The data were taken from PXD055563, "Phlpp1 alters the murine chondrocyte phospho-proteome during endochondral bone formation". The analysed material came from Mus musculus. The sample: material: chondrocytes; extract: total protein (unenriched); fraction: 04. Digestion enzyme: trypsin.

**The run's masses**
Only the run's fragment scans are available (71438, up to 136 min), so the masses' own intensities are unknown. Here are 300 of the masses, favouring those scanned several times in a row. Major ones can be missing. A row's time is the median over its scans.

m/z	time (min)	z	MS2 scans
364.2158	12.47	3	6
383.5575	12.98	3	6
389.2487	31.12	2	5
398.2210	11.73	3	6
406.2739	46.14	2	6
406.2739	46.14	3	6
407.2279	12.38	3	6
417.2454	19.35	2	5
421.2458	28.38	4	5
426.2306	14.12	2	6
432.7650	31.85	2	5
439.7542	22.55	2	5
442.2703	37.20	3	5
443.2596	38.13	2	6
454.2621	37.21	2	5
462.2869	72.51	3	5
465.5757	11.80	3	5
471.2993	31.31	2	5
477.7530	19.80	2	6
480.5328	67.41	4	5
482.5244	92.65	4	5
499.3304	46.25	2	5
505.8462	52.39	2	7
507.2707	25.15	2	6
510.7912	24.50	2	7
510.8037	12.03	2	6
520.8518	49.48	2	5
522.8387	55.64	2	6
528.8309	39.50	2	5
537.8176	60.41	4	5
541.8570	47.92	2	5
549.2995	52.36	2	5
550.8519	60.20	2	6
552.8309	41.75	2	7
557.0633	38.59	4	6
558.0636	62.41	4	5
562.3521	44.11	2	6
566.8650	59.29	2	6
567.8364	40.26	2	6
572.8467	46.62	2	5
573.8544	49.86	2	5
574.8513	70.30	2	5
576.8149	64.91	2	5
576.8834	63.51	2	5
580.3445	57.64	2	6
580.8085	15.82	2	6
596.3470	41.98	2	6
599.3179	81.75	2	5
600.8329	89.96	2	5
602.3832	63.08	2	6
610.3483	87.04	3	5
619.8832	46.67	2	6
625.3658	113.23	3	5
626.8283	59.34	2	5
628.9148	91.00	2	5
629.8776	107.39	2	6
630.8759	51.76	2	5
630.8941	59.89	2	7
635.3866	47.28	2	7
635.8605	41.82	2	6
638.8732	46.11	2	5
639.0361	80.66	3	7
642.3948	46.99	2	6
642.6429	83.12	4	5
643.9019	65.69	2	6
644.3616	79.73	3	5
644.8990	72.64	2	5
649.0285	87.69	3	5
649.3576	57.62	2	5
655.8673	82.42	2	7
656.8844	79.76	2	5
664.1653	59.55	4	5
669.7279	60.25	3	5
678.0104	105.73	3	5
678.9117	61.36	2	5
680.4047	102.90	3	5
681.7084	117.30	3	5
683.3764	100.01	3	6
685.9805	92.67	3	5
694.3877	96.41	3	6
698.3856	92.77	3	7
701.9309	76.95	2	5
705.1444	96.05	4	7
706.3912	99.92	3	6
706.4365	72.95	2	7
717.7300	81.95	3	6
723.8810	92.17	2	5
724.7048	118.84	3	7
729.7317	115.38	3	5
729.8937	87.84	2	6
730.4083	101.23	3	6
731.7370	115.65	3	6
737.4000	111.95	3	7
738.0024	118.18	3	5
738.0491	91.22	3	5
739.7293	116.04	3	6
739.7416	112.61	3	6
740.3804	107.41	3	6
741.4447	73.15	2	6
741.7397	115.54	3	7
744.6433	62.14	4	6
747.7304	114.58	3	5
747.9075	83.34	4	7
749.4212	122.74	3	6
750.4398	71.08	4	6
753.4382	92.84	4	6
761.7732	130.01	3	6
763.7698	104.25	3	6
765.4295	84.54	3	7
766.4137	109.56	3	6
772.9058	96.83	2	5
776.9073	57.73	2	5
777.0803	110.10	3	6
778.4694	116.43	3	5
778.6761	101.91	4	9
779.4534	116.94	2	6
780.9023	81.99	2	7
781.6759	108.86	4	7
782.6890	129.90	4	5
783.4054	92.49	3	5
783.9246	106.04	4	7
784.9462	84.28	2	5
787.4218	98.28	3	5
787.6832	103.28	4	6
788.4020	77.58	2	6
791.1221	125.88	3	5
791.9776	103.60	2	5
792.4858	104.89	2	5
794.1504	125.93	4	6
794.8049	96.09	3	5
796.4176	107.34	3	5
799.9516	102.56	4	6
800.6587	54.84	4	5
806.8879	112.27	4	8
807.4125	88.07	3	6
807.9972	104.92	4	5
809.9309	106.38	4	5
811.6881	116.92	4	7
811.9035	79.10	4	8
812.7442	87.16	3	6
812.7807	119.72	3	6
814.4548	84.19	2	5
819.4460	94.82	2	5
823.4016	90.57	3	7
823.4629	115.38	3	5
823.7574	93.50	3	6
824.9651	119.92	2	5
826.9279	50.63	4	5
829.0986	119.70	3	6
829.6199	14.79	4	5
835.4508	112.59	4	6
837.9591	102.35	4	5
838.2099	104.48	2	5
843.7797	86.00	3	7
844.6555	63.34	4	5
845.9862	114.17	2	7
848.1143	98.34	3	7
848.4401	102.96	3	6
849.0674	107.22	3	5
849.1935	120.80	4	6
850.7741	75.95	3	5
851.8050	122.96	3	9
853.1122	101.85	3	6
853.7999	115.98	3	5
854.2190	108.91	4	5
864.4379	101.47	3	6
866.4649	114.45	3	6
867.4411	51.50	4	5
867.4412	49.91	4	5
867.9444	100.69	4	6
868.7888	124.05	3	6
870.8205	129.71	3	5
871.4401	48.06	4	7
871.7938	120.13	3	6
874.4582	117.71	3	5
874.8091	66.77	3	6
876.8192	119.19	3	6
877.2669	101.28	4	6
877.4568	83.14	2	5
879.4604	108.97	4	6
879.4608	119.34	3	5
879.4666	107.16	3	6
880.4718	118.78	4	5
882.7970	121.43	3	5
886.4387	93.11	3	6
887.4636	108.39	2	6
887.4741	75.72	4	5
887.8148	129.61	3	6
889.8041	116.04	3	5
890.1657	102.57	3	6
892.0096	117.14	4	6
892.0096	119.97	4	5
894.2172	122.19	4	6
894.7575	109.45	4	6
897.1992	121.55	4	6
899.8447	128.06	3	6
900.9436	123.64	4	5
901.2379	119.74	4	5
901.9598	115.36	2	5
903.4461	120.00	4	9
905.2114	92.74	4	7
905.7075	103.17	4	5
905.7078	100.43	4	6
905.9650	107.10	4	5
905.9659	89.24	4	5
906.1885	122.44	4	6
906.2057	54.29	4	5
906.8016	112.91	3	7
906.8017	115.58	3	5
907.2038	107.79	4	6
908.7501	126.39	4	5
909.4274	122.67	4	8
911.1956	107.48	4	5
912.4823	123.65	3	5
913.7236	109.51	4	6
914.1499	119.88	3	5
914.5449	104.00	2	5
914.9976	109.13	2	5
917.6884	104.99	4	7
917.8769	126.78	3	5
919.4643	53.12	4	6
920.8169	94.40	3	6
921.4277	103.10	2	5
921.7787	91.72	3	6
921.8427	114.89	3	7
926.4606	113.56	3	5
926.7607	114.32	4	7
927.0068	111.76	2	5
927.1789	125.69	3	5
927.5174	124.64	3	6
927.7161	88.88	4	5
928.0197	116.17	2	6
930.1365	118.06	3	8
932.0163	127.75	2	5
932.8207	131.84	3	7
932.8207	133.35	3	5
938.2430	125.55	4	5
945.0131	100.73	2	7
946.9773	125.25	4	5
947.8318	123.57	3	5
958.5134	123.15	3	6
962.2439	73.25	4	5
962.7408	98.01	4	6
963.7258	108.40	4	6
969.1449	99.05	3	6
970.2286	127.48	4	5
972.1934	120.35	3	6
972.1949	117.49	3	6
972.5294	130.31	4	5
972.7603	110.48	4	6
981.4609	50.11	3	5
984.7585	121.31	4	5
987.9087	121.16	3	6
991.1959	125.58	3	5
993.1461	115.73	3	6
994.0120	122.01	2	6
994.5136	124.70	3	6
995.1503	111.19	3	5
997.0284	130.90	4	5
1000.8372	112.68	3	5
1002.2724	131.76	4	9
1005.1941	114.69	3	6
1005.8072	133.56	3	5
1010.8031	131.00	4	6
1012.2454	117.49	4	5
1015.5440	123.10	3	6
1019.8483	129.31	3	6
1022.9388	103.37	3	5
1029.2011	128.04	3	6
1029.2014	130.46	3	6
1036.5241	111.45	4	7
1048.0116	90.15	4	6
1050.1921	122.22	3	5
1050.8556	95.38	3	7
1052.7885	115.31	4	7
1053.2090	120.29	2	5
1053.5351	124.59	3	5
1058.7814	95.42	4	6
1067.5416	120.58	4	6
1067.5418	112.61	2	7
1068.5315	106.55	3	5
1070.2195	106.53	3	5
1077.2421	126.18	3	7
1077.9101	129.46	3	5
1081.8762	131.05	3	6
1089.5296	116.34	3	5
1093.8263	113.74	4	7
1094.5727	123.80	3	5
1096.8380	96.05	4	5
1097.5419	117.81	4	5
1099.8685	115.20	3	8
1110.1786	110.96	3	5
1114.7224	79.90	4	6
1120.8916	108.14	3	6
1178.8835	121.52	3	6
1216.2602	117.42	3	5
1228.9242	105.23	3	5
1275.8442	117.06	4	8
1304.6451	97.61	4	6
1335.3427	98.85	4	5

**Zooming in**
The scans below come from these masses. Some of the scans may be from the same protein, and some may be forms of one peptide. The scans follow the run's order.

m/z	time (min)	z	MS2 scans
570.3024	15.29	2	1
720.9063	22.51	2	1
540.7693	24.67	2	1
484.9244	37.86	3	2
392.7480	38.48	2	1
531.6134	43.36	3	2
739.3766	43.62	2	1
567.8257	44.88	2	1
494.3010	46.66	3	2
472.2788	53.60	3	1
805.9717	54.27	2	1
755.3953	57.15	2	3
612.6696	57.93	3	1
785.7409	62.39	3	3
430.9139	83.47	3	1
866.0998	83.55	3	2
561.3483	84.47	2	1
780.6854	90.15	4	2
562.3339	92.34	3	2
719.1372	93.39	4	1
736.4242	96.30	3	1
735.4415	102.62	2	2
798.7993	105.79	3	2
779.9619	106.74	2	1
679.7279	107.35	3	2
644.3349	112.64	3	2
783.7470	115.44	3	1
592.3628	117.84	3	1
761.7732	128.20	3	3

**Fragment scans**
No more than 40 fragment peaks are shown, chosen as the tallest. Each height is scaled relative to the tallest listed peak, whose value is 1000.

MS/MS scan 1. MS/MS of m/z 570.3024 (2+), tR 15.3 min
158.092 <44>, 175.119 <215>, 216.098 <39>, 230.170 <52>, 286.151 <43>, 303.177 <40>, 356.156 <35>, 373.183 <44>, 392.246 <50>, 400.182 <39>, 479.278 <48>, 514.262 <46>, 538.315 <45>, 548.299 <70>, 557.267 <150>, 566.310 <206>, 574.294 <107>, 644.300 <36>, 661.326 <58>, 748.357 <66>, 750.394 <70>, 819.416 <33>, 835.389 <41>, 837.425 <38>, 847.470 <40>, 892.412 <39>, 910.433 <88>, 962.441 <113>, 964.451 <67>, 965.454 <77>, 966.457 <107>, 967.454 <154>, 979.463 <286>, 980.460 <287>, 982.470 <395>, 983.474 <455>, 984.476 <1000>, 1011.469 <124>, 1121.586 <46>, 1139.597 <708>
Peak labels: 175.119 y1+, 303.177 y2+, 574.294 y5+, 661.326 y6+, 748.357 y7+, 392.246 b1+, 479.278 b2+, 566.310 b3+, 750.394 b5+, 837.425 b6+, 158.092 y1-NH3+, 286.151 y2-NH3+, 373.183 y3-NH3+, 557.267 y5-NH3+, 644.300 y6-NH3+, 548.299 b3-H2O+, 819.416 b6-H2O+, 538.315 a3+, 1139.597 prec+, 400.182 internal-PSSQ
Best hit: (+304.21)-SSSPSSQR, probability 99%
Source protein: Lamina-associated polypeptide 2, isoforms alpha/zeta (Tmpo, Q61033)

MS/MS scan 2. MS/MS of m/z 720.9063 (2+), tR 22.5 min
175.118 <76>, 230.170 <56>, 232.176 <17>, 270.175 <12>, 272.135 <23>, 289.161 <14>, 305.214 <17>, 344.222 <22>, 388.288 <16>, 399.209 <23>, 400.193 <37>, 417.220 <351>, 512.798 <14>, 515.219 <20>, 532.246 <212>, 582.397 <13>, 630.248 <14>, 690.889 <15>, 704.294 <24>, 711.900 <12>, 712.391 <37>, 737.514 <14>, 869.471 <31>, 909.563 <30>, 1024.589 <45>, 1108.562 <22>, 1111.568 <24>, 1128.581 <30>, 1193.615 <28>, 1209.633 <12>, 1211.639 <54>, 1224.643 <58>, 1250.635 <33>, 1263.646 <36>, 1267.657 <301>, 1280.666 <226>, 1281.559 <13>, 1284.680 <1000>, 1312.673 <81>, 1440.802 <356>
Peak labels: 175.118 y1+, 289.161 y2+, 417.220 y3+, 532.246 y4+, 704.294 y6+, 737.514 b1+, 909.563 b3+, 1024.589 b4+, 512.798 b4++, 272.135 y2-NH3+, 399.209 y3-H2O+, 400.193 y3-NH3+, 515.219 y4-NH3+, 630.248 y5-NH3+, 711.900 prec-H2O++, 712.391 prec-NH3++, 1440.802 prec+, 305.214 tag ion
Best hit: (+304.21)-K(+304.21)GDDQNR, probability 99%
Source protein: T-complex protein 1 subunit gamma (Cct3, P80318)

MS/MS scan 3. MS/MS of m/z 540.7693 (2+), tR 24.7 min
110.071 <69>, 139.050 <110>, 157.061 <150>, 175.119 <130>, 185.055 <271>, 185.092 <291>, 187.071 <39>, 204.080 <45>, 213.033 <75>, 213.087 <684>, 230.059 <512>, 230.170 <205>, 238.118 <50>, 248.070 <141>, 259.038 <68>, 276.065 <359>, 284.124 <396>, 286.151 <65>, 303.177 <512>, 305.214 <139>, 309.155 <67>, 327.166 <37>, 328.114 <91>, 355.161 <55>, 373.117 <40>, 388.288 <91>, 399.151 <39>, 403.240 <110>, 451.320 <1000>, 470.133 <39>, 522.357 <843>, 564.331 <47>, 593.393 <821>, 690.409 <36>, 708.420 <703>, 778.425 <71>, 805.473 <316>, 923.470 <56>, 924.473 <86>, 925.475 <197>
Peak labels: 451.320 y1+, 522.357 y2+, 593.393 y3+, 708.420 y4+, 805.473 y5+, 403.240 y5++, 276.065 b2+, 373.117 b3+, 690.409 y4-H2O+, 470.133 b4-H2O+, 248.070 a2+, 185.092 internal-DP-CO, 187.071 internal-DA, 213.087 internal-DP, 284.124 internal-PDA, 328.114 internal-DPD, 355.161 internal-PDAA, 399.151 internal-DPDA, 305.214 tag ion
Best hit: C(+57.02)DPDAAK(+304.21), probability 98%
Source protein: Inorganic pyrophosphatase (Ppa1, Q9D819)

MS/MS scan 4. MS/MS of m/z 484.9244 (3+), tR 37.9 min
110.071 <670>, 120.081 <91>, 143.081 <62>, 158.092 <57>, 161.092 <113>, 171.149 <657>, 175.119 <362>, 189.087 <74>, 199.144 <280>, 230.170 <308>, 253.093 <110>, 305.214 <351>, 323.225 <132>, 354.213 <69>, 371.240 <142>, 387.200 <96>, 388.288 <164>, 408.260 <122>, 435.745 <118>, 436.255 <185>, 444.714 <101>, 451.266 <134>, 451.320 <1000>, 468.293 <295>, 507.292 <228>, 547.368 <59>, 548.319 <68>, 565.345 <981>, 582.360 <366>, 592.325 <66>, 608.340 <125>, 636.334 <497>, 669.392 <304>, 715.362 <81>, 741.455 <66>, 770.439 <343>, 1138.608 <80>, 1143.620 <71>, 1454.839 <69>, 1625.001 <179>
Peak labels: 175.119 y1+, 371.240 y3+, 468.293 y4+, 565.345 y5+, 436.255 b1+, 507.292 b2+, 636.334 b3+, 387.200 b4++, 444.714 b5++, 158.092 y1-NH3+, 354.213 y3-NH3+, 451.266 y4-NH3+, 548.319 y5-NH3+, 408.260 a1+, 608.340 a3+, 253.093 internal-HD, 110.071 immonium H, 305.214 tag ion
Best hit: (+304.21)-MAEHDPPPVR, probability 99%
Source protein: Interferon gamma receptor 1 (Ifngr1, P15261)

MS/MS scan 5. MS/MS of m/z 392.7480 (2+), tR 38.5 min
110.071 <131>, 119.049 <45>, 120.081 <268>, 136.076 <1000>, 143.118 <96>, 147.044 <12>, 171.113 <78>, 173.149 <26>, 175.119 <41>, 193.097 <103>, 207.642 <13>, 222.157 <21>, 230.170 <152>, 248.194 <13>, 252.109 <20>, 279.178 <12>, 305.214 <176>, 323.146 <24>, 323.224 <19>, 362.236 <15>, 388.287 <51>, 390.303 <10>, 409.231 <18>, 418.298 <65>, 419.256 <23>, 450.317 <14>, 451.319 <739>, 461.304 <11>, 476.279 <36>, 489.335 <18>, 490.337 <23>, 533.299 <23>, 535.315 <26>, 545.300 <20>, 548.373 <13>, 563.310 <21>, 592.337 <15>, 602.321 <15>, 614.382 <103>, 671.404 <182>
Peak labels: -
Best hit: unidentified

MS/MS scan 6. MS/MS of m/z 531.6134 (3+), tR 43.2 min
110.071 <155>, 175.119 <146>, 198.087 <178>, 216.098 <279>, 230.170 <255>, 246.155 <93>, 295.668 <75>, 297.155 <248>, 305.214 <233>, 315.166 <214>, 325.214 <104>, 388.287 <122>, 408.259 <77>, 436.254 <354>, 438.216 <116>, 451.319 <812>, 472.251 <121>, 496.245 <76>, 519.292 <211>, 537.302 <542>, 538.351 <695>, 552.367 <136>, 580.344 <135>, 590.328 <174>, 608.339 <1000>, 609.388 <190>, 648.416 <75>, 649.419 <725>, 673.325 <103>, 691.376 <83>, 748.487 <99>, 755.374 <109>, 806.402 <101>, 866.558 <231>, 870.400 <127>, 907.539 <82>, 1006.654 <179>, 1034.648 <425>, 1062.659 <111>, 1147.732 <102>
Peak labels: 451.319 y1+, 538.351 y2+, 609.388 y3+, 436.254 b1+, 537.302 b2+, 608.339 b3+, 755.374 b4+, 870.400 b5+, 519.292 b2-H2O+, 590.328 b3-H2O+, 691.376 b4-CH4SO+, 806.402 b5-CH4SO+, 408.259 a1+, 580.344 a3+, 305.214 tag ion
Best hit: (+304.21)-MTAM(+15.99)DNASK(+304.21), probability 99%
Source protein: ATP synthase F(1) complex subunit gamma, mitochondrial (Atp5f1c, Q91VR2)

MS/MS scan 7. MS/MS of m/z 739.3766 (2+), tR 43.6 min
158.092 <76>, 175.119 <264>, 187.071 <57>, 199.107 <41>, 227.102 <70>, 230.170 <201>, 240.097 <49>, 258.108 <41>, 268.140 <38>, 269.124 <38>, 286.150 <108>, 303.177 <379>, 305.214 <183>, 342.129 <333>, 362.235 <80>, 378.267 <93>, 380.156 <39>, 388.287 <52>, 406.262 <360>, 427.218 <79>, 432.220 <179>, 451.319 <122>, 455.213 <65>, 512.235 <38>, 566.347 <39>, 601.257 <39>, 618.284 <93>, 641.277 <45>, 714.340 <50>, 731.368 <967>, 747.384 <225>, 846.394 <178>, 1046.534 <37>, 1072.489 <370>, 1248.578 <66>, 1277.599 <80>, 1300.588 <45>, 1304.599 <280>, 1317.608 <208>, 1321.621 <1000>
Peak labels: 175.119 y1+, 303.177 y2+, 432.220 y3+, 618.284 y5+, 731.368 y6+, 846.394 y7+, 1072.489 y9+, 406.262 b1+, 747.384 b4+, 1046.534 b7+, 158.092 y1-NH3+, 286.150 y2-NH3+, 601.257 y5-NH3+, 714.340 y6-NH3+, 378.267 a1+, 187.071 internal-GE, 199.107 internal-PE-CO, 227.102 internal-PE, 240.097 internal-EQ-H2O, 258.108 internal-EQ, 342.129 internal-PED, 455.213 internal-PEDI, 512.235 internal-PEDIG, 641.277 internal-PEDIGE, 305.214 tag ion
Best hit: (+304.21)-TPEDIGEEQR, probability 99%
Source protein: Pleckstrin homology-like domain family B member 2 (Phldb2, Q8K1N2)

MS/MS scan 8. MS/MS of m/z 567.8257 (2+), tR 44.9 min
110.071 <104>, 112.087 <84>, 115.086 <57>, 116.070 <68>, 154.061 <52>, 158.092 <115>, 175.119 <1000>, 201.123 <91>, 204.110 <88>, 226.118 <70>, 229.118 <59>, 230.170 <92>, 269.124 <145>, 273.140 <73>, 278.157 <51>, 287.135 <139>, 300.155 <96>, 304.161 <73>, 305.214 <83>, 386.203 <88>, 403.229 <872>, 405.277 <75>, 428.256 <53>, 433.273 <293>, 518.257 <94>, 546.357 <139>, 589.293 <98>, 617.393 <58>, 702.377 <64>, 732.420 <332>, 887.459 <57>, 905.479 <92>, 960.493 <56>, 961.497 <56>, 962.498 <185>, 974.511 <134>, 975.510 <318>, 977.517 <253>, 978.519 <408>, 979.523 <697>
Peak labels: 175.119 y1+, 304.161 y2+, 403.229 y3+, 518.257 y4+, 589.293 y5+, 702.377 y6+, 433.273 b1+, 546.357 b2+, 617.393 b3+, 732.420 b4+, 158.092 y1-NH3+, 287.135 y2-NH3+, 386.203 y3-NH3+, 405.277 a1+, 201.123 internal-VE-CO, 229.118 internal-VE, 300.155 internal-IAD, 112.087 immonium R-NH3, 305.214 tag ion
Best hit: (+304.21)-QIADVER, probability 99%
Source protein: Protein diaphanous homolog 1 (Diaph1, O08808)

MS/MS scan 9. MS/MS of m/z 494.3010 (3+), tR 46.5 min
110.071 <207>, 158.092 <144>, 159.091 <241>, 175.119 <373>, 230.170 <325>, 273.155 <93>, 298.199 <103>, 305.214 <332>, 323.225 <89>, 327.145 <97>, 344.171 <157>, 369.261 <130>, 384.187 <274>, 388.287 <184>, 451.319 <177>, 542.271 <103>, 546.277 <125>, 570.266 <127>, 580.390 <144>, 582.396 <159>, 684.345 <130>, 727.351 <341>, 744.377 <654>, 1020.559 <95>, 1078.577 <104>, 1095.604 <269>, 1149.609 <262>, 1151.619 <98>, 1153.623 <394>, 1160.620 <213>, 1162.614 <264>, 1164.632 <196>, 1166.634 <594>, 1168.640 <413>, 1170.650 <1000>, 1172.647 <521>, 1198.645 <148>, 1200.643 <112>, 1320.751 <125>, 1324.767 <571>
Peak labels: 175.119 y1+, 546.277 y4+, 744.377 y6+, 369.261 b1++, 158.092 y1-NH3+, 344.171 y2-NH3+, 727.351 y6-NH3+, 384.187 internal-PTGQ, 570.266 internal-PTGQW, 159.091 immonium W, 305.214 tag ion
Best hit: (+304.21)-K(+304.21)PTGQWR, probability 98%
Source protein: Coiled-coil domain-containing protein 9 (Ccdc9, Q8VC31)

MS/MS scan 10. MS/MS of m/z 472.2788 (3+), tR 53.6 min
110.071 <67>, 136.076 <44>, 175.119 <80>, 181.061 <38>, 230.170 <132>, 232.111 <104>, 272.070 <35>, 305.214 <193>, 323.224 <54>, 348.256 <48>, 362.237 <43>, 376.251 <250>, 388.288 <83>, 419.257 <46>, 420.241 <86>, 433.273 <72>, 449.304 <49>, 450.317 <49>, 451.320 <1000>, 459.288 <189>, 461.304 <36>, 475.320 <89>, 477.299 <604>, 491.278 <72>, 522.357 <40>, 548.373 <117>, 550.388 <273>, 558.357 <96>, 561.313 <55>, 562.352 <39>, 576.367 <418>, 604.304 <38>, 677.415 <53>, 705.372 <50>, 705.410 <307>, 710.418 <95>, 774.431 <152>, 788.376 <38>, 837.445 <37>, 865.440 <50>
Peak labels: 451.320 y1+, 550.388 y2+, 710.418 y3+, 376.251 b1+, 477.299 b2+, 576.367 b3+, 705.410 b4+, 865.440 b5+, 459.288 b2-H2O+, 558.357 b3-H2O+, 348.256 a1+, 449.304 a2+, 548.373 a3+, 677.415 a4+, 837.445 a5+, 305.214 tag ion
Best hit: (+304.21)-ATVEC(+57.02)VK(+304.21), probability 99%
Source protein: Cold shock domain-containing protein E1 (Csde1, Q91W50)

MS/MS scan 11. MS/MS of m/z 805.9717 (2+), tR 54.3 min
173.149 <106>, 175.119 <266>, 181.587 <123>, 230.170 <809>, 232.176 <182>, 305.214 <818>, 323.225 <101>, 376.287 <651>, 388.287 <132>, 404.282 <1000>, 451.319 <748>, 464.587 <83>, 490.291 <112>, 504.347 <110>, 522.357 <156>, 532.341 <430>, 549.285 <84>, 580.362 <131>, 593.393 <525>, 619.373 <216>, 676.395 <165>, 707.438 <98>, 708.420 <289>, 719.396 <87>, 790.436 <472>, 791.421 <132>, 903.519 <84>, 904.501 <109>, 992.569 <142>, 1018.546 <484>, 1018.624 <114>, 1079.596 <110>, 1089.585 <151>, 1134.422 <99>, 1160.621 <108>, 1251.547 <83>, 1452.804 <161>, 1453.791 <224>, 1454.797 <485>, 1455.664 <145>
Peak labels: 451.319 y1+, 522.357 y2+, 593.393 y3+, 708.420 y4+, 992.569 y7+, 1079.596 y8+, 404.282 b1+, 532.341 b2+, 619.373 b3+, 676.395 b4+, 790.436 b5+, 903.519 b6+, 1018.546 b7+, 1089.585 b8+, 1160.621 b9+, 376.287 a1+, 504.347 a2+, 305.214 tag ion
Best hit: (+304.21)-VQSGNIN(+0.98)AAK(+304.21), probability 98%
Source protein: T-complex protein 1 subunit gamma (Cct3, P80318)

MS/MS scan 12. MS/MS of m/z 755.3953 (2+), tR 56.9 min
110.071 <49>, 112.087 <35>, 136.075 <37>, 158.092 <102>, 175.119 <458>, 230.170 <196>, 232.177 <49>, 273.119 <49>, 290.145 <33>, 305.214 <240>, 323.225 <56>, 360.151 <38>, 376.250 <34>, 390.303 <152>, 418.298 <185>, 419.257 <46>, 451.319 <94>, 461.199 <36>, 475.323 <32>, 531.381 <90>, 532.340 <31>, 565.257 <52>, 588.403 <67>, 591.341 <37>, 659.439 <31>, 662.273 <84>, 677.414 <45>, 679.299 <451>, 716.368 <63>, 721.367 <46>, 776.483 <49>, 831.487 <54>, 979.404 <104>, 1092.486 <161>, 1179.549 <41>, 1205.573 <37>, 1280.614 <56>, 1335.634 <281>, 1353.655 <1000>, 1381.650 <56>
Peak labels: 175.119 y1+, 290.145 y2+, 565.257 y5+, 679.299 y6+, 979.404 y10+, 1092.486 y11+, 418.298 b1+, 531.381 b2+, 588.403 b3+, 659.439 b4+, 831.487 b6+, 158.092 y1-NH3+, 273.119 y2-NH3+, 360.151 y3-NH3+, 461.199 y4-NH3+, 662.273 y6-NH3+, 390.303 a1+, 112.087 immonium R-NH3, 305.214 tag ion
Best hit: (+304.21)-LLGAGDNSTSDR, probability 99%
Source protein: Coiled-coil domain-containing protein 9 (Ccdc9, Q8VC31)

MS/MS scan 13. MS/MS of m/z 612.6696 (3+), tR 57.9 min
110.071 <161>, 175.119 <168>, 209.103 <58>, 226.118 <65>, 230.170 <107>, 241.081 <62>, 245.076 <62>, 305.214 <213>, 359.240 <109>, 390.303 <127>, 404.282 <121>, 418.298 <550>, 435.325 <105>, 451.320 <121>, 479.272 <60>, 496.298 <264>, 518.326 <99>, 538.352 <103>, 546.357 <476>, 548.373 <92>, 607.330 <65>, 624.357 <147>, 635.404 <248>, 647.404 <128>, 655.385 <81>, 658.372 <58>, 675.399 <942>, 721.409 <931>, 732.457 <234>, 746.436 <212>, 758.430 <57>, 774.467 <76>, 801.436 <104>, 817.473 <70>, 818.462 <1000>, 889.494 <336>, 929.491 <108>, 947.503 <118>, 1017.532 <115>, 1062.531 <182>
Peak labels: 175.119 y1+, 359.240 y3+, 496.298 y4+, 624.357 y5+, 721.409 y6+, 818.462 y7+, 947.503 y8+, 1062.531 y9+, 418.298 b1+, 546.357 b2+, 675.399 b3+, 774.467 b4+, 889.494 b5+, 479.272 y4-NH3+, 607.330 y5-NH3+, 801.436 y7-NH3+, 929.491 y8-H2O+, 658.372 b3-NH3+, 390.303 a1+, 647.404 a3+, 209.103 internal-HA, 226.118 internal-PQ, 245.076 internal-DE, 110.071 immonium H, 305.214 tag ion
Best hit: (+304.21)-LQEVDEPPQHALR, probability 99%
Source protein: Phosphatidylethanolamine-binding protein 1 (Pebp1, P70296)

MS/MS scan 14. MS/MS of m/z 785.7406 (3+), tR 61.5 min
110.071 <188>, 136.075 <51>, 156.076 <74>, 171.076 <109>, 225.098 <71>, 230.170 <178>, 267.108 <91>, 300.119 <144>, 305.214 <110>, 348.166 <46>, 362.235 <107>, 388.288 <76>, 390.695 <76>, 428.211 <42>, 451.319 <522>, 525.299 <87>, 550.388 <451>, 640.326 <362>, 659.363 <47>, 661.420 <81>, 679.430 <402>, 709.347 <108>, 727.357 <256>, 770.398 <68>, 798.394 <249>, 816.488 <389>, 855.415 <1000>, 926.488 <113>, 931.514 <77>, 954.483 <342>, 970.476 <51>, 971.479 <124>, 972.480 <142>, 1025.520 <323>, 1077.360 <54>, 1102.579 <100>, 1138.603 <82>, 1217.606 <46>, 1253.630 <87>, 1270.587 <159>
Peak labels: 451.319 y1+, 550.388 y2+, 679.430 y3+, 816.488 y4+, 931.514 y5+, 1102.579 y7+, 1217.606 y8+, 362.235 b1+, 525.299 b2+, 640.326 b3+, 727.357 b4+, 798.394 b5+, 855.415 b6+, 954.483 b7+, 1025.520 b8+, 1138.603 b9+, 1253.630 b10+, 661.420 y3-H2O+, 709.347 b4-H2O+, 770.398 a5+, 926.488 a7+, 267.108 internal-HE, 110.071 immonium H, 136.075 immonium Y, 305.214 tag ion
Best hit: (+304.21)-GYDSAGVAIDGNN(+0.98)HEVK(+304.21), probability 95%
Source protein: Glutamine--fructose-6-phosphate aminotransferase [isomerizing] 2 (Gfpt2, Q9Z2Z9)

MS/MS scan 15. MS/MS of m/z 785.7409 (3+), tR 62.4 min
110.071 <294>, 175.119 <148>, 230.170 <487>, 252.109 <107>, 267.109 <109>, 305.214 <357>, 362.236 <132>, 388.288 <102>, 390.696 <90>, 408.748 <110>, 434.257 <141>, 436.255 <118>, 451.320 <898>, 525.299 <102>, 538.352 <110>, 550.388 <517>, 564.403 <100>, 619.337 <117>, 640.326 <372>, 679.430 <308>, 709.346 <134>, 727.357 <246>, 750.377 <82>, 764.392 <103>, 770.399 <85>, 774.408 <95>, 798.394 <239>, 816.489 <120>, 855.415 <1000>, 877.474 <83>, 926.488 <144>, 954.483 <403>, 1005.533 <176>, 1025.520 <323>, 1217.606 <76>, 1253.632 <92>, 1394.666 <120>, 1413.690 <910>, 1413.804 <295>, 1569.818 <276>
The same precursor as scan 14. Recurring here: that scan's b7+, b8+, b10+, y1+, y2+, y3+, y4+ and y8+.
Peak labels: 451.320 y1+, 550.388 y2+, 679.430 y3+, 816.489 y4+, 408.748 y4++, 1217.606 y8+, 362.236 b1+, 525.299 b2+, 640.326 b3+, 727.357 b4+, 798.394 b5+, 855.415 b6+, 954.483 b7+, 1025.520 b8+, 1253.632 b10+, 709.346 b4-H2O+, 770.399 a5+, 926.488 a7+, 267.109 internal-HE, 110.071 immonium H, 305.214 tag ion
Best hit: (+304.21)-GYDSAGVAIDGNN(+0.98)HEVK(+304.21), probability 65%; or (+304.21)-GYDSAGVAIDGN(+0.98)NHEVK(+304.21), probability 30%
Source protein: Glutamine--fructose-6-phosphate aminotransferase [isomerizing] 2 (Gfpt2, Q9Z2Z9)

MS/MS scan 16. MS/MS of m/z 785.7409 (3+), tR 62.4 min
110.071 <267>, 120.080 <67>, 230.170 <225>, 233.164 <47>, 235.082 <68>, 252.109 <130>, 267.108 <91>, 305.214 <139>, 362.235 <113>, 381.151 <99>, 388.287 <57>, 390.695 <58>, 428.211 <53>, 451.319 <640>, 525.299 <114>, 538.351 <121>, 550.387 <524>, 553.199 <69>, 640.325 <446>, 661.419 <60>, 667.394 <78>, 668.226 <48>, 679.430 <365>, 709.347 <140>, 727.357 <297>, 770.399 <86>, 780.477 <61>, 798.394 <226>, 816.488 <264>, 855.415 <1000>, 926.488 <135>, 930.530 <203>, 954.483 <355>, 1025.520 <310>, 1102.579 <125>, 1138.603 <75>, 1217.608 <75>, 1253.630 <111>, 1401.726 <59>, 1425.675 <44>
Same precursor as scan 14. A modification may sit on another residue here, which would move the fragments between the two sites. Shared peaks include scan 14's b9+, b10+, y1+, y2+, y3+, y4+, y7+ and y8+.
Peak labels: 451.319 y1+, 550.387 y2+, 679.430 y3+, 816.488 y4+, 930.530 y5+, 1102.579 y7+, 1217.608 y8+, 1401.726 y10+, 362.235 b1+, 525.299 b2+, 640.325 b3+, 727.357 b4+, 798.394 b5+, 855.415 b6+, 954.483 b7+, 1025.520 b8+, 1138.603 b9+, 1253.630 b10+, 1425.675 b12+, 661.419 y3-H2O+, 770.399 y12-H2O++, 709.347 b4-H2O+, 926.488 a7+, 252.109 internal-NH, 267.108 internal-HE, 381.151 internal-NHE, 110.071 immonium H, 305.214 tag ion
Best hit: (+304.21)-GYDSAGVAIDGN(+0.98)NHEVK(+304.21), probability 95%
Source protein: Glutamine--fructose-6-phosphate aminotransferase [isomerizing] 2 (Gfpt2, Q9Z2Z9)

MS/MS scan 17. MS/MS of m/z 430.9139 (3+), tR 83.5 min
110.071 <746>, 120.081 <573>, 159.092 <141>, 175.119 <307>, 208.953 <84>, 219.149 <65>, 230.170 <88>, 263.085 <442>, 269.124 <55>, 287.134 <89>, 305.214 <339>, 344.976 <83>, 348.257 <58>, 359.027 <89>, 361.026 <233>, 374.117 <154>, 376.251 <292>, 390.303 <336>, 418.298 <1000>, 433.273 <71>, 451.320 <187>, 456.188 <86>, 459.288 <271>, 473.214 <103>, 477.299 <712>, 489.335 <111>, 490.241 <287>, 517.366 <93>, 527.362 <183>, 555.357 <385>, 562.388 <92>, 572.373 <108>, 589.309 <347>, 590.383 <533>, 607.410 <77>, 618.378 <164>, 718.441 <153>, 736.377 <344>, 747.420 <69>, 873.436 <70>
Peak labels: 175.119 y1+, 490.241 y3+, 589.309 y4+, 736.377 y5+, 873.436 y6+, 418.298 b1+, 555.357 b2+, 287.134 y2-NH3+, 473.214 y3-NH3+, 390.303 a1+, 527.362 a2+, 110.071 immonium H, 120.081 immonium F, 159.092 immonium W, 305.214 tag ion
Best hit: (+304.21)-LHFVWER, probability 99%
Source protein: Alpha-1,6-mannosyl-glycoprotein 2-beta-N-acetylglucosaminyltransferase (Mgat2, Q921V5)

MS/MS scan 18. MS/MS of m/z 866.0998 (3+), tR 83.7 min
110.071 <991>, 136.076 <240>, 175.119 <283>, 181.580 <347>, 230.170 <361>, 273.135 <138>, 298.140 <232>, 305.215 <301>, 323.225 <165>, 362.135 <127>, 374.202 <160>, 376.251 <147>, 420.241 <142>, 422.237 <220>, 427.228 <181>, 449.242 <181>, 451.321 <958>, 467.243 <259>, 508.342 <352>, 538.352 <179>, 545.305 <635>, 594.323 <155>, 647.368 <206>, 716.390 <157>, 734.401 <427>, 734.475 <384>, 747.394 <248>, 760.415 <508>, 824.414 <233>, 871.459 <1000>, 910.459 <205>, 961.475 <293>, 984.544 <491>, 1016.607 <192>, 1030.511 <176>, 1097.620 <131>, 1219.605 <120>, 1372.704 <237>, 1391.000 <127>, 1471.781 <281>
Peak labels: 175.119 y1+, 545.305 y4+, 1030.511 y8+, 1372.704 y11+, 1471.781 y12+, 376.251 b1+, 594.323 b3+, 824.414 b5+, 961.475 b6+, 760.415 b5-CH4SO+, 110.071 immonium H, 136.076 immonium Y, 305.215 tag ion
Best hit: (+304.21)-AAM(+15.99)TEHYVTQLELQDLQER selected as M+1, probability 85%
Source protein: Nesprin-1 (Syne1, Q6ZWR6)

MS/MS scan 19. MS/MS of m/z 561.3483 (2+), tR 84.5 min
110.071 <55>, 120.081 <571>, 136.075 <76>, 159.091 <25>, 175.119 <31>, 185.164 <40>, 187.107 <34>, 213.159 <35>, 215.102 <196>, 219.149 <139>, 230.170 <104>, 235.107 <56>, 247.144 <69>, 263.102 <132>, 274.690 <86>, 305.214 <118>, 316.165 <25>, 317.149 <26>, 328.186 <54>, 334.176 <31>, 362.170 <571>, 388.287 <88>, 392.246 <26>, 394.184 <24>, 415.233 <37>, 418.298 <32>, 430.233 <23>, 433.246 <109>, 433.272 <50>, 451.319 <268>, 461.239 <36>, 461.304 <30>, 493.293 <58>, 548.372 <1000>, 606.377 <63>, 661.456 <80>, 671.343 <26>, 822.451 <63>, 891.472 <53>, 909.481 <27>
Peak labels: 451.319 y1+, 548.372 y2+, 661.456 y3+, 215.102 b2+, 362.170 b3+, 461.239 b4+, 187.107 a2+, 334.176 a3+, 433.246 a4+, 185.164 internal-VI-CO, 213.159 internal-VI, 219.149 internal-FV-CO, 235.107 internal-DF-CO, 247.144 internal-FV, 263.102 internal-DF, 120.081 immonium F, 305.214 tag ion
Best hit: VDFVIPK(+304.21), probability 95%
Source protein: Cold shock domain-containing protein E1 (Csde1, Q91W50)

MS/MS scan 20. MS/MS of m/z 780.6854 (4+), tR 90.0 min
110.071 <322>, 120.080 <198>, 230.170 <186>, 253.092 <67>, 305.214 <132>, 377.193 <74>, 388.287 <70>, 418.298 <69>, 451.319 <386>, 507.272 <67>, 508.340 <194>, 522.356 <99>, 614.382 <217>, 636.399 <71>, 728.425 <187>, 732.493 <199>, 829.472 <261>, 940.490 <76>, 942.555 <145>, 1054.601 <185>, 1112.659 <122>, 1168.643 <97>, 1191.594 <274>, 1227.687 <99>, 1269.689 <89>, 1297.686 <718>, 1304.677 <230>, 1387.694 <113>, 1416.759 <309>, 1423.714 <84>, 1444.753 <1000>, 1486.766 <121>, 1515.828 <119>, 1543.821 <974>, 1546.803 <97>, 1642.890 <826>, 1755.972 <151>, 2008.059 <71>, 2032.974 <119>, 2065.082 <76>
Peak labels: 451.319 y1+, 614.382 y2+, 728.425 y3+, 829.472 y4+, 942.555 y5+, 1112.659 y7+, 1227.687 y8+, 507.272 b2+, 1054.601 b4+, 1168.643 b5+, 1297.686 b6+, 1444.753 b7+, 1543.821 b8+, 1642.890 b9+, 1755.972 b10+, 2008.059 b12+, 2065.082 b13+, 1269.689 a6+, 1416.759 a7+, 1515.828 a8+, 253.092 internal-HN(+0.98), 110.071 immonium H, 120.080 immonium F, 305.214 tag ion
Best hit: (+304.21)-SDK(+304.21)DNEFVVIHN(+0.98)GIITNYK(+304.21), probability 99%
Source protein: Glutamine--fructose-6-phosphate aminotransferase [isomerizing] 2 (Gfpt2, Q9Z2Z9)

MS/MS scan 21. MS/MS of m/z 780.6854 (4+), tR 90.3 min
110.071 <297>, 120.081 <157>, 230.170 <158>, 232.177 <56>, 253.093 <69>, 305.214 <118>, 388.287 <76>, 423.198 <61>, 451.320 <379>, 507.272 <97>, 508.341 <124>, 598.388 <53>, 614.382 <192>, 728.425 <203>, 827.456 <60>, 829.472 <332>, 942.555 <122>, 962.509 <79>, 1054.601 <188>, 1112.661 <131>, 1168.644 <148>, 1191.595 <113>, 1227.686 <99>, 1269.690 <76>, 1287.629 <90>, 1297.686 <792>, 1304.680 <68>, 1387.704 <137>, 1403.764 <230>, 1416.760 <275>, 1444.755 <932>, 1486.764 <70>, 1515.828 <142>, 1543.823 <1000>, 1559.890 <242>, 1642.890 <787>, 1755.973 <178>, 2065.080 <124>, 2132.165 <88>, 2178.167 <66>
The same precursor as scan 20 and at about the same time. Recurring here: that scan's b13+, y1+, y2+, y3+, y4+, y5+, y7+ and y8+.
Peak labels: 451.320 y1+, 614.382 y2+, 728.425 y3+, 829.472 y4+, 942.555 y5+, 1112.661 y7+, 1227.686 y8+, 507.272 b2+, 1054.601 b4+, 1168.644 b5+, 1297.686 b6+, 1444.755 b7+, 1543.823 b8+, 1642.890 b9+, 1755.973 b10+, 2065.080 b13+, 2178.167 b14+, 1269.690 a6+, 1416.760 a7+, 1515.828 a8+, 253.093 internal-HN(+0.98), 423.198 internal-IHN(+0.98)G, 110.071 immonium H, 120.081 immonium F, 305.214 tag ion
Best hit: (+304.21)-SDK(+304.21)DNEFVVIHN(+0.98)GIITNYK(+304.21), probability 99%
Source protein: Glutamine--fructose-6-phosphate aminotransferase [isomerizing] 2 (Gfpt2, Q9Z2Z9)

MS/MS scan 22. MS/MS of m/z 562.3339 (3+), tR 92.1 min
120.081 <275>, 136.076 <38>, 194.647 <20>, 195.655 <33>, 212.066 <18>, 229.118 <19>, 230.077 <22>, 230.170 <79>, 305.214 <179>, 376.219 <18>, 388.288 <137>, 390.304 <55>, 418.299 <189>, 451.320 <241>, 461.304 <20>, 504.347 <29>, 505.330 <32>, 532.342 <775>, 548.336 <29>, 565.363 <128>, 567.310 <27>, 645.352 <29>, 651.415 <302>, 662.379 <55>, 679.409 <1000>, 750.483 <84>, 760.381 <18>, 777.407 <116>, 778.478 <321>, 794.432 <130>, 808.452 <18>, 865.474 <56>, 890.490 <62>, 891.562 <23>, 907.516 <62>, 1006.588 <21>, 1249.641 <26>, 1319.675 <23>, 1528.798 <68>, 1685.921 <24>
Peak labels: 451.320 y1+, 565.363 y2+, 794.432 y4+, 907.516 y5+, 418.299 b1+, 532.342 b2+, 679.409 b3+, 778.478 b4+, 891.562 b5+, 1006.588 b6+, 548.336 y2-NH3+, 777.407 y4-NH3+, 890.490 y5-NH3+, 662.379 b3-NH3+, 390.304 a1+, 504.347 a2+, 651.415 a3+, 750.483 a4+, 229.118 internal-ID, 230.077 internal-DN, 120.081 immonium F, 305.214 tag ion
Best hit: (+304.21)-INFVIDNNK(+304.21), probability 99%
Source protein: Cold shock domain-containing protein E1 (Csde1, Q91W50)

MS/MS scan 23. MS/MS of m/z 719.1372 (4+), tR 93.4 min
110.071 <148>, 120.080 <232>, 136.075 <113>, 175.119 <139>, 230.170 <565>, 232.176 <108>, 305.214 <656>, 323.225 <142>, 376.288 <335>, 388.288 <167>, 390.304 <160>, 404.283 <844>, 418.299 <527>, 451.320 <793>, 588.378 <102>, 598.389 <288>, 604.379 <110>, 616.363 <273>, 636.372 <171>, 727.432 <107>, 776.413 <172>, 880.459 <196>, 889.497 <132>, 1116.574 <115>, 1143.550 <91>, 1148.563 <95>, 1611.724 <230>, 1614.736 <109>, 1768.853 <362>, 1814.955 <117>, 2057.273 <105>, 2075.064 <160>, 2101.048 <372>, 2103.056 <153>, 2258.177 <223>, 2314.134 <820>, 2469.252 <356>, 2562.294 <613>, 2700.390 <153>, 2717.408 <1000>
Peak labels: 451.320 y1+, 598.389 y2+, 727.432 y3+, 1768.853 y12+, 2258.177 y14+, 404.283 b1+, 616.363 b3+, 1814.955 b11+, 376.288 a1+, 120.080 immonium F, 305.214 tag ion
Best hit: (+304.21)-VPDGK(+304.21)PENEFAFNAEFK(+304.21) plus a sodium ion in place of a proton (+21.982 Da), site not determined, probability 40%
Source protein: Inorganic pyrophosphatase (Ppa1, Q9D819), if the peptide is right

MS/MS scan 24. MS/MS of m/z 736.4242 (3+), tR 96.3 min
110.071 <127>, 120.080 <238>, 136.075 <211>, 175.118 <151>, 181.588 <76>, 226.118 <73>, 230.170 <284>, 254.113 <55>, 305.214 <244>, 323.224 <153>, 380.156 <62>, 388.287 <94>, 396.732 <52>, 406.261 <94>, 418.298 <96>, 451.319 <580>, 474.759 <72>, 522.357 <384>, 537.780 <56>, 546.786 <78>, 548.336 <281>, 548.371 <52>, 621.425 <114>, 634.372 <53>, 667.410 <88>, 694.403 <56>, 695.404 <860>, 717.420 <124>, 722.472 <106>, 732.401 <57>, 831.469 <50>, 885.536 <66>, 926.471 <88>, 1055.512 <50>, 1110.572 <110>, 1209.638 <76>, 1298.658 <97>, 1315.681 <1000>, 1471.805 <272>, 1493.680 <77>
Peak labels: 451.319 y1+, 522.357 y2+, 621.425 y3+, 722.472 y4+, 885.536 y5+, 406.261 b1+, 548.336 b3+, 695.404 b4+, 1110.572 b9+, 1209.638 b10+, 667.410 a4+, 120.080 immonium F, 136.075 immonium Y, 305.214 tag ion
Best hit: (+304.21)-TAAFPSSSGVLYTVAK(+304.21), probability 99%
Source protein: Nesprin-1 (Syne1, Q6ZWR6)

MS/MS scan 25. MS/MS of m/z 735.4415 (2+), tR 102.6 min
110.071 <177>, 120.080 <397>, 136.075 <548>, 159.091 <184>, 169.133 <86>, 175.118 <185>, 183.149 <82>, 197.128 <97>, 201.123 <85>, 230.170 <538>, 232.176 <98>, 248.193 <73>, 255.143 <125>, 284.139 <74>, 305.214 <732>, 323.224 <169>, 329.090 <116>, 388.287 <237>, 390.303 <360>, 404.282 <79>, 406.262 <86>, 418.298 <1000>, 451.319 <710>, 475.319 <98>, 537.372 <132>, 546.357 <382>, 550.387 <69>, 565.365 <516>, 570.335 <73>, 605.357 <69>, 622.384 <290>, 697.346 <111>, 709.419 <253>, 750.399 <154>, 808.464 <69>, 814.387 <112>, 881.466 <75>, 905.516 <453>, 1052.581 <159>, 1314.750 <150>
Peak labels: 451.319 y1+, 622.384 y3+, 808.464 y4+, 1052.581 y6+, 418.298 b1+, 565.365 b2+, 905.516 b5+, 605.357 y3-NH3+, 390.303 a1+, 537.372 a2+, 284.139 internal-PW, 120.080 immonium F, 159.091 immonium W, 305.214 tag ion
Best hit: (+304.21)-LFPWGNK(+304.21), probability 99%
Source protein: Formylglycine-generating enzyme (Sumf1, Q8R0F3)

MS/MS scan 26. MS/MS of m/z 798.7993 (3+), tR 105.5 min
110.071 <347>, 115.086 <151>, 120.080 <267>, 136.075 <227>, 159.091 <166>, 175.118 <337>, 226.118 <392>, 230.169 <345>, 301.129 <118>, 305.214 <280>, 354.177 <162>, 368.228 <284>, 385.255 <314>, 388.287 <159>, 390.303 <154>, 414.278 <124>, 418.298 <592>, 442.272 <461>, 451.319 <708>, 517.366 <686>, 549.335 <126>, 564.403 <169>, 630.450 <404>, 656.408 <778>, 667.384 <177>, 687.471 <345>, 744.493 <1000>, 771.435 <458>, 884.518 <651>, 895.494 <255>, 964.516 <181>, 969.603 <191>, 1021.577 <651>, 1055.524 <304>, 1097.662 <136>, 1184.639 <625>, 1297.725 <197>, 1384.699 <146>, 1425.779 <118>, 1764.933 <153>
Peak labels: 175.118 y1+, 385.255 y3+, 656.408 y6+, 771.435 y7+, 884.518 y8+, 1021.577 y9+, 1184.639 y10+, 1297.725 y11+, 1425.779 y12+, 1764.933 y16+, 418.298 b1+, 517.366 b2+, 630.450 b3+, 687.471 b4+, 744.493 b5+, 969.603 b7+, 1097.662 b8+, 368.228 y3-NH3+, 390.303 a1+, 226.118 internal-PQ, 301.129 internal-YH, 354.177 internal-PQQ, 110.071 immonium H, 136.075 immonium Y, 305.214 tag ion
Best hit: (+304.21)-LVIGGPQQLYHLDATVPLR, probability 99%
Source protein: PIH1 domain-containing protein 1 (Pih1d1, Q9CQJ2)

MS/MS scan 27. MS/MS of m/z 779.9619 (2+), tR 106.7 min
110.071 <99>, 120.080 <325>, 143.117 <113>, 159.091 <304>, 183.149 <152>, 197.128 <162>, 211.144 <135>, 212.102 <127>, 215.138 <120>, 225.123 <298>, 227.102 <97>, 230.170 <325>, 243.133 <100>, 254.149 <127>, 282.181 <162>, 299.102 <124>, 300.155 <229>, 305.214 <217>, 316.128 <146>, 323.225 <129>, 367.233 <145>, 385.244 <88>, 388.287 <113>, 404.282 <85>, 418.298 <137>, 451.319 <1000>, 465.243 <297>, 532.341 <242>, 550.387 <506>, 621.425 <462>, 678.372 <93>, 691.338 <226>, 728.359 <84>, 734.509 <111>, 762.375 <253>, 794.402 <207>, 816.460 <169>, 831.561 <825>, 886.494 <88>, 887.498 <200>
Peak labels: 451.319 y1+, 550.387 y2+, 621.425 y3+, 734.509 y4+, 831.561 y5+, 243.133 b2+, 300.155 b3+, 728.359 b6+, 225.123 b2-H2O+, 215.138 a2+, 183.149 internal-PL-CO, 211.144 internal-PL, 227.102 internal-EP, 282.181 internal-PLA, 316.128 internal-WE, 159.091 immonium W, 305.214 tag ion
Best hit: ELGIWEPLAVK(+304.21), probability 99%
Source protein: T-complex protein 1 subunit gamma (Cct3, P80318)

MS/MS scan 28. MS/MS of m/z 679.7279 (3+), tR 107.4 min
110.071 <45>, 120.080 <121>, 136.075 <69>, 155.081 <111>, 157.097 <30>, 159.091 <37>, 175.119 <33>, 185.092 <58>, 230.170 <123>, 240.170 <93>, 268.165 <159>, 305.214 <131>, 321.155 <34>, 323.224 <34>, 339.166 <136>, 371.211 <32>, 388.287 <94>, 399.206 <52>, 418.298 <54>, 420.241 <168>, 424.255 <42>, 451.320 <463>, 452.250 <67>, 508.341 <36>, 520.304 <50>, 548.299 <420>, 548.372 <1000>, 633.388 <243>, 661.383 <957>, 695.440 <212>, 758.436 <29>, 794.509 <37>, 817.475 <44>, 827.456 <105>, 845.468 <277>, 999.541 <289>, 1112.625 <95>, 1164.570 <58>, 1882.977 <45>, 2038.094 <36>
Peak labels: 451.320 y1+, 548.372 y2+, 695.440 y3+, 794.509 y4+, 420.241 b1+, 548.299 b2+, 661.383 b3+, 758.436 b4+, 845.468 b5+, 999.541 b7+, 1112.625 b8+, 827.456 b5-H2O+, 520.304 a2+, 633.388 a3+, 817.475 a5+, 155.081 internal-PG, 157.097 internal-PS-CO, 185.092 internal-PS, 268.165 internal-PGL, 339.166 internal-PSPG, 399.206 internal-PGLM, 452.250 internal-PSPGL, 120.080 immonium F, 305.214 tag ion
Best hit: (+304.21)-DQIPSPGLMVFPK(+304.21), probability 99%
Source protein: Sodium/potassium-transporting ATPase subunit beta-3 (Atp1b3, P97370)

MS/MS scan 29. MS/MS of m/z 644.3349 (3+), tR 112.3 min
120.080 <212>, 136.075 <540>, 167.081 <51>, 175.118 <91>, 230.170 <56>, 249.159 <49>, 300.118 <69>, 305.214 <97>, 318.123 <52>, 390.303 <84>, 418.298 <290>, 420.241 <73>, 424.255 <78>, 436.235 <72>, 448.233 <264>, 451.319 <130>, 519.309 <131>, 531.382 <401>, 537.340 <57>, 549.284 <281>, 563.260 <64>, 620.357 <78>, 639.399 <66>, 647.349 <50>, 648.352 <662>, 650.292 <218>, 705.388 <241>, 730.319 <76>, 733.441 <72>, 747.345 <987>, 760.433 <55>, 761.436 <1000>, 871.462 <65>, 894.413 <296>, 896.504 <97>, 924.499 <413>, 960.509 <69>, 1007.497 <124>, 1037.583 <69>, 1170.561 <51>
Peak labels: 175.118 y1+, 448.233 y3+, 563.260 y4+, 650.292 y5+, 747.345 y6+, 894.413 y7+, 1007.497 y8+, 1170.561 y9+, 420.241 b1+, 549.284 b2+, 648.352 b3+, 761.436 b4+, 924.499 b5+, 1037.583 b6+, 318.123 y2-NH3+, 730.319 y6-NH3+, 620.357 a3+, 733.441 a4+, 896.504 a5+, 300.118 internal-PSD, 120.080 immonium F, 136.075 immonium Y, 305.214 tag ion
Best hit: (+304.21)-DEVLYLFPSDLC(+57.02)R, probability 99%
Source protein: Lysosome membrane protein 2 (Scarb2, O35114)

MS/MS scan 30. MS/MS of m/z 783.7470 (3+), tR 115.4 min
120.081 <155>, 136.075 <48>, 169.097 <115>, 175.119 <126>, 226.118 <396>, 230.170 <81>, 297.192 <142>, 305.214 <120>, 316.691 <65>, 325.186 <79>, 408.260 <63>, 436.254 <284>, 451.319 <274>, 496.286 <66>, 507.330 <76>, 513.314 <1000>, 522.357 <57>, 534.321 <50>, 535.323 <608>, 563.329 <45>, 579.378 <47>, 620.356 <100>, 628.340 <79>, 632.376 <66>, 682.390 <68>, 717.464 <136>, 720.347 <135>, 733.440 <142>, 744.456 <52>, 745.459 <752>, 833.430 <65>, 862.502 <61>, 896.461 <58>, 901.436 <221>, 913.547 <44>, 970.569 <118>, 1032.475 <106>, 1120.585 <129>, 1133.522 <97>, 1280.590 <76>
Peak labels: 175.119 y1+, 513.314 y4+, 628.340 y5+, 901.436 y8+, 1032.475 y9+, 1133.522 y10+, 1280.590 y11+, 436.254 b1+, 535.323 b2+, 632.376 b3+, 745.459 b4+, 913.547 b6+, 970.569 b7+, 496.286 y4-NH3+, 408.260 a1+, 507.330 a2+, 717.464 a4+, 169.097 internal-PA, 226.118 internal-PQ, 325.186 internal-PAGV, 120.081 immonium F, 305.214 tag ion
Best hit: (+304.21)-MVPIPAGVFTMGTDDPQIR, probability 99%
Source protein: Formylglycine-generating enzyme (Sumf1, Q8R0F3)

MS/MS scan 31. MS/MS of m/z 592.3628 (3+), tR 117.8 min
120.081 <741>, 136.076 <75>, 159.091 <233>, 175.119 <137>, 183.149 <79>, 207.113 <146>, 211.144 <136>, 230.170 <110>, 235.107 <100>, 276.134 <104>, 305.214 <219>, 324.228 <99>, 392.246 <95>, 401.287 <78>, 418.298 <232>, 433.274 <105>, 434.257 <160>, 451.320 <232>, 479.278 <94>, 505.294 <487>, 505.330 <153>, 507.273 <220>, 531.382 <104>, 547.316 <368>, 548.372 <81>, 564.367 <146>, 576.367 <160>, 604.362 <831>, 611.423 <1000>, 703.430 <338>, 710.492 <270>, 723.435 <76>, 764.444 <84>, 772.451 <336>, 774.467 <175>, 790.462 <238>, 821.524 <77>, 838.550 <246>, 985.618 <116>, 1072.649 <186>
Peak labels: 175.119 y1+, 401.287 y3+, 611.423 y5+, 710.492 y6+, 838.550 y7+, 985.618 y8+, 1072.649 y9+, 434.257 b1+, 505.294 b2+, 604.362 b3+, 703.430 b4+, 790.462 b5+, 821.524 y7-NH3+, 772.451 b5-H2O+, 576.367 a3+, 183.149 internal-PL-CO, 207.113 internal-SF-CO, 211.144 internal-PL, 235.107 internal-SF, 276.134 internal-FQ, 324.228 internal-PLI, 120.081 immonium F, 305.214 tag ion
Best hit: (+304.21)-EAVVSFQVPLILR, probability 99%
Source protein: SID1 transmembrane family member 2 (Sidt2, Q8CIF6)

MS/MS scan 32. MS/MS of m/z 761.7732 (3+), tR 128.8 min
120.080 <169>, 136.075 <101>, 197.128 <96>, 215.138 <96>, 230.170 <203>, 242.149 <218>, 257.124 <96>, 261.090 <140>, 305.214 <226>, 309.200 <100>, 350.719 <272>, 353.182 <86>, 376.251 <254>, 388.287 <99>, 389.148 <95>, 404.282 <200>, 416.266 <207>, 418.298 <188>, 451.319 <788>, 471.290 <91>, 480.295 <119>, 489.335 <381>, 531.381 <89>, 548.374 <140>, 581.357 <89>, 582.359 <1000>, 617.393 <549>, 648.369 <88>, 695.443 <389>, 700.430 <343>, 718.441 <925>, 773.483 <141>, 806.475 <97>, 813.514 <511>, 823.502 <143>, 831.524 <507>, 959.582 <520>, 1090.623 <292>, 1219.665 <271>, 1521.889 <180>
Peak labels: 451.319 y1+, 582.359 y2+, 695.443 y3+, 823.502 y4+, 376.251 b1+, 489.335 b2+, 617.393 b3+, 718.441 b4+, 831.524 b5+, 959.582 b6+, 1090.623 b7+, 1219.665 b8+, 806.475 y4-NH3+, 700.430 b4-H2O+, 813.514 b5-H2O+, 197.128 internal-TL-H2O, 215.138 internal-TL, 242.149 internal-IQ, 257.124 internal-QQ, 261.090 internal-ME, 389.148 internal-QME, 305.214 tag ion
Best hit: (+304.21)-AIQTLQMELQQIMK(+304.21), probability 99%
Source protein: Glutamine--fructose-6-phosphate aminotransferase [isomerizing] 2 (Gfpt2, Q9Z2Z9)

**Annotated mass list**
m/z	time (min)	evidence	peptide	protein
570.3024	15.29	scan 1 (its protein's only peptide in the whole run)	(+304.21)-SSSPSSQR	Tmpo (rests on one peptide)
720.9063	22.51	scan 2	(+304.21)-K(+304.21)GDDQNR	Cct3
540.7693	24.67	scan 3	C(+57.02)DPDAAK(+304.21)	Ppa1
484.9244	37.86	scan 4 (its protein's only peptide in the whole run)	(+304.21)-MAEHDPPPVR	Ifngr1 (rests on one peptide)
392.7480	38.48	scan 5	unassigned	-
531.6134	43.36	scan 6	(+304.21)-MTAM(+15.99)DNASK(+304.21)	Atp5f1c
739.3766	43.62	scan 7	(+304.21)-TPEDIGEEQR	Phldb2
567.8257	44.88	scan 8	(+304.21)-QIADVER	Diaph1
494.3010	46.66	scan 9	(+304.21)-K(+304.21)PTGQWR	Ccdc9
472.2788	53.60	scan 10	(+304.21)-ATVEC(+57.02)VK(+304.21)	Csde1
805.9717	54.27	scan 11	(+304.21)-VQSGNIN(+0.98)AAK(+304.21)	Cct3
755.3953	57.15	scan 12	(+304.21)-LLGAGDNSTSDR	Ccdc9
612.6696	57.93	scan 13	(+304.21)-LQEVDEPPQHALR	Pebp1
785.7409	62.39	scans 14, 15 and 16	(+304.21)-GYDSAGVAIDGN(+0.98)NHEVK(+304.21)	Gfpt2
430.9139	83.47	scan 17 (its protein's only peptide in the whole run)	(+304.21)-LHFVWER	Mgat2 (rests on one peptide)
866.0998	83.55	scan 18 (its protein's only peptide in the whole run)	(+304.21)-AAM(+15.99)TEHYVTQLELQDLQER selected as M+1	Syne1 (rests on one peptide)
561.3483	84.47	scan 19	VDFVIPK(+304.21)	Csde1
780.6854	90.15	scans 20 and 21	(+304.21)-SDK(+304.21)DNEFVVIHN(+0.98)GIITNYK(+304.21)	Gfpt2
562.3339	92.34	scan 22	(+304.21)-INFVIDNNK(+304.21)	Csde1
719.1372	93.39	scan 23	(+304.21)-VPDGK(+304.21)PENEFAFNAEFK(+304.21) and a sodium ion in place of a proton (+21.982 Da), position not fixed by the fragments (only a guess)	Ppa1, if the peptide is right
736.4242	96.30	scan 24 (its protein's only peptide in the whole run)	(+304.21)-TAAFPSSSGVLYTVAK(+304.21)	Syne1 (rests on one peptide)
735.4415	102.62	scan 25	(+304.21)-LFPWGNK(+304.21)	Sumf1
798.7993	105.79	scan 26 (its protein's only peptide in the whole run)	(+304.21)-LVIGGPQQLYHLDATVPLR	Pih1d1 (rests on one peptide)
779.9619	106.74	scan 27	ELGIWEPLAVK(+304.21)	Cct3
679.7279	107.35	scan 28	(+304.21)-DQIPSPGLMVFPK(+304.21)	Atp1b3
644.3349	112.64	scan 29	(+304.21)-DEVLYLFPSDLC(+57.02)R	Scarb2
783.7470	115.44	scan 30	(+304.21)-MVPIPAGVFTMGTDDPQIR	Sumf1
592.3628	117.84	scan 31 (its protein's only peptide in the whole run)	(+304.21)-EAVVSFQVPLILR	Sidt2 (rests on one peptide)
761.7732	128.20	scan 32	(+304.21)-AIQTLQMELQQIMK(+304.21)	Gfpt2

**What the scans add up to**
- Scans 2, 11 and 27: 3 peptides of T-complex protein 1 subunit gamma (Cct3, P80318). These scans cover residues 22-31, 492-502 and 529-535 of its 545 residues.
- Scans 9 and 12: 2 peptides of Coiled-coil domain-containing protein 9 (Ccdc9, Q8VC31). These scans cover residues 138-149 and 282-288 of its 543 residues.
- Scans 10, 19 and 22: 3 peptides of Cold shock domain-containing protein E1 (Csde1, Q91W50). These scans cover residues 158-166, 289-295 and 676-682 of its 798 residues.
- Scans 14, 15, 16, 20, 21 and 32: 3 peptides of Glutamine--fructose-6-phosphate aminotransferase [isomerizing] 2 (Gfpt2, Q9Z2Z9). These scans cover residues 34-50, 109-127 and 306-319 of its 682 residues.
- Scans 18 and 24: 2 peptides of Nesprin-1 (Syne1, Q6ZWR6). These scans cover residues 3452-3470 and 8024-8039 of its 8799 residues.
- Scans 25 and 30: 2 peptides of Formylglycine-generating enzyme (Sumf1, Q8R0F3). These scans cover residues 89-107 and 241-247 of its 372 residues.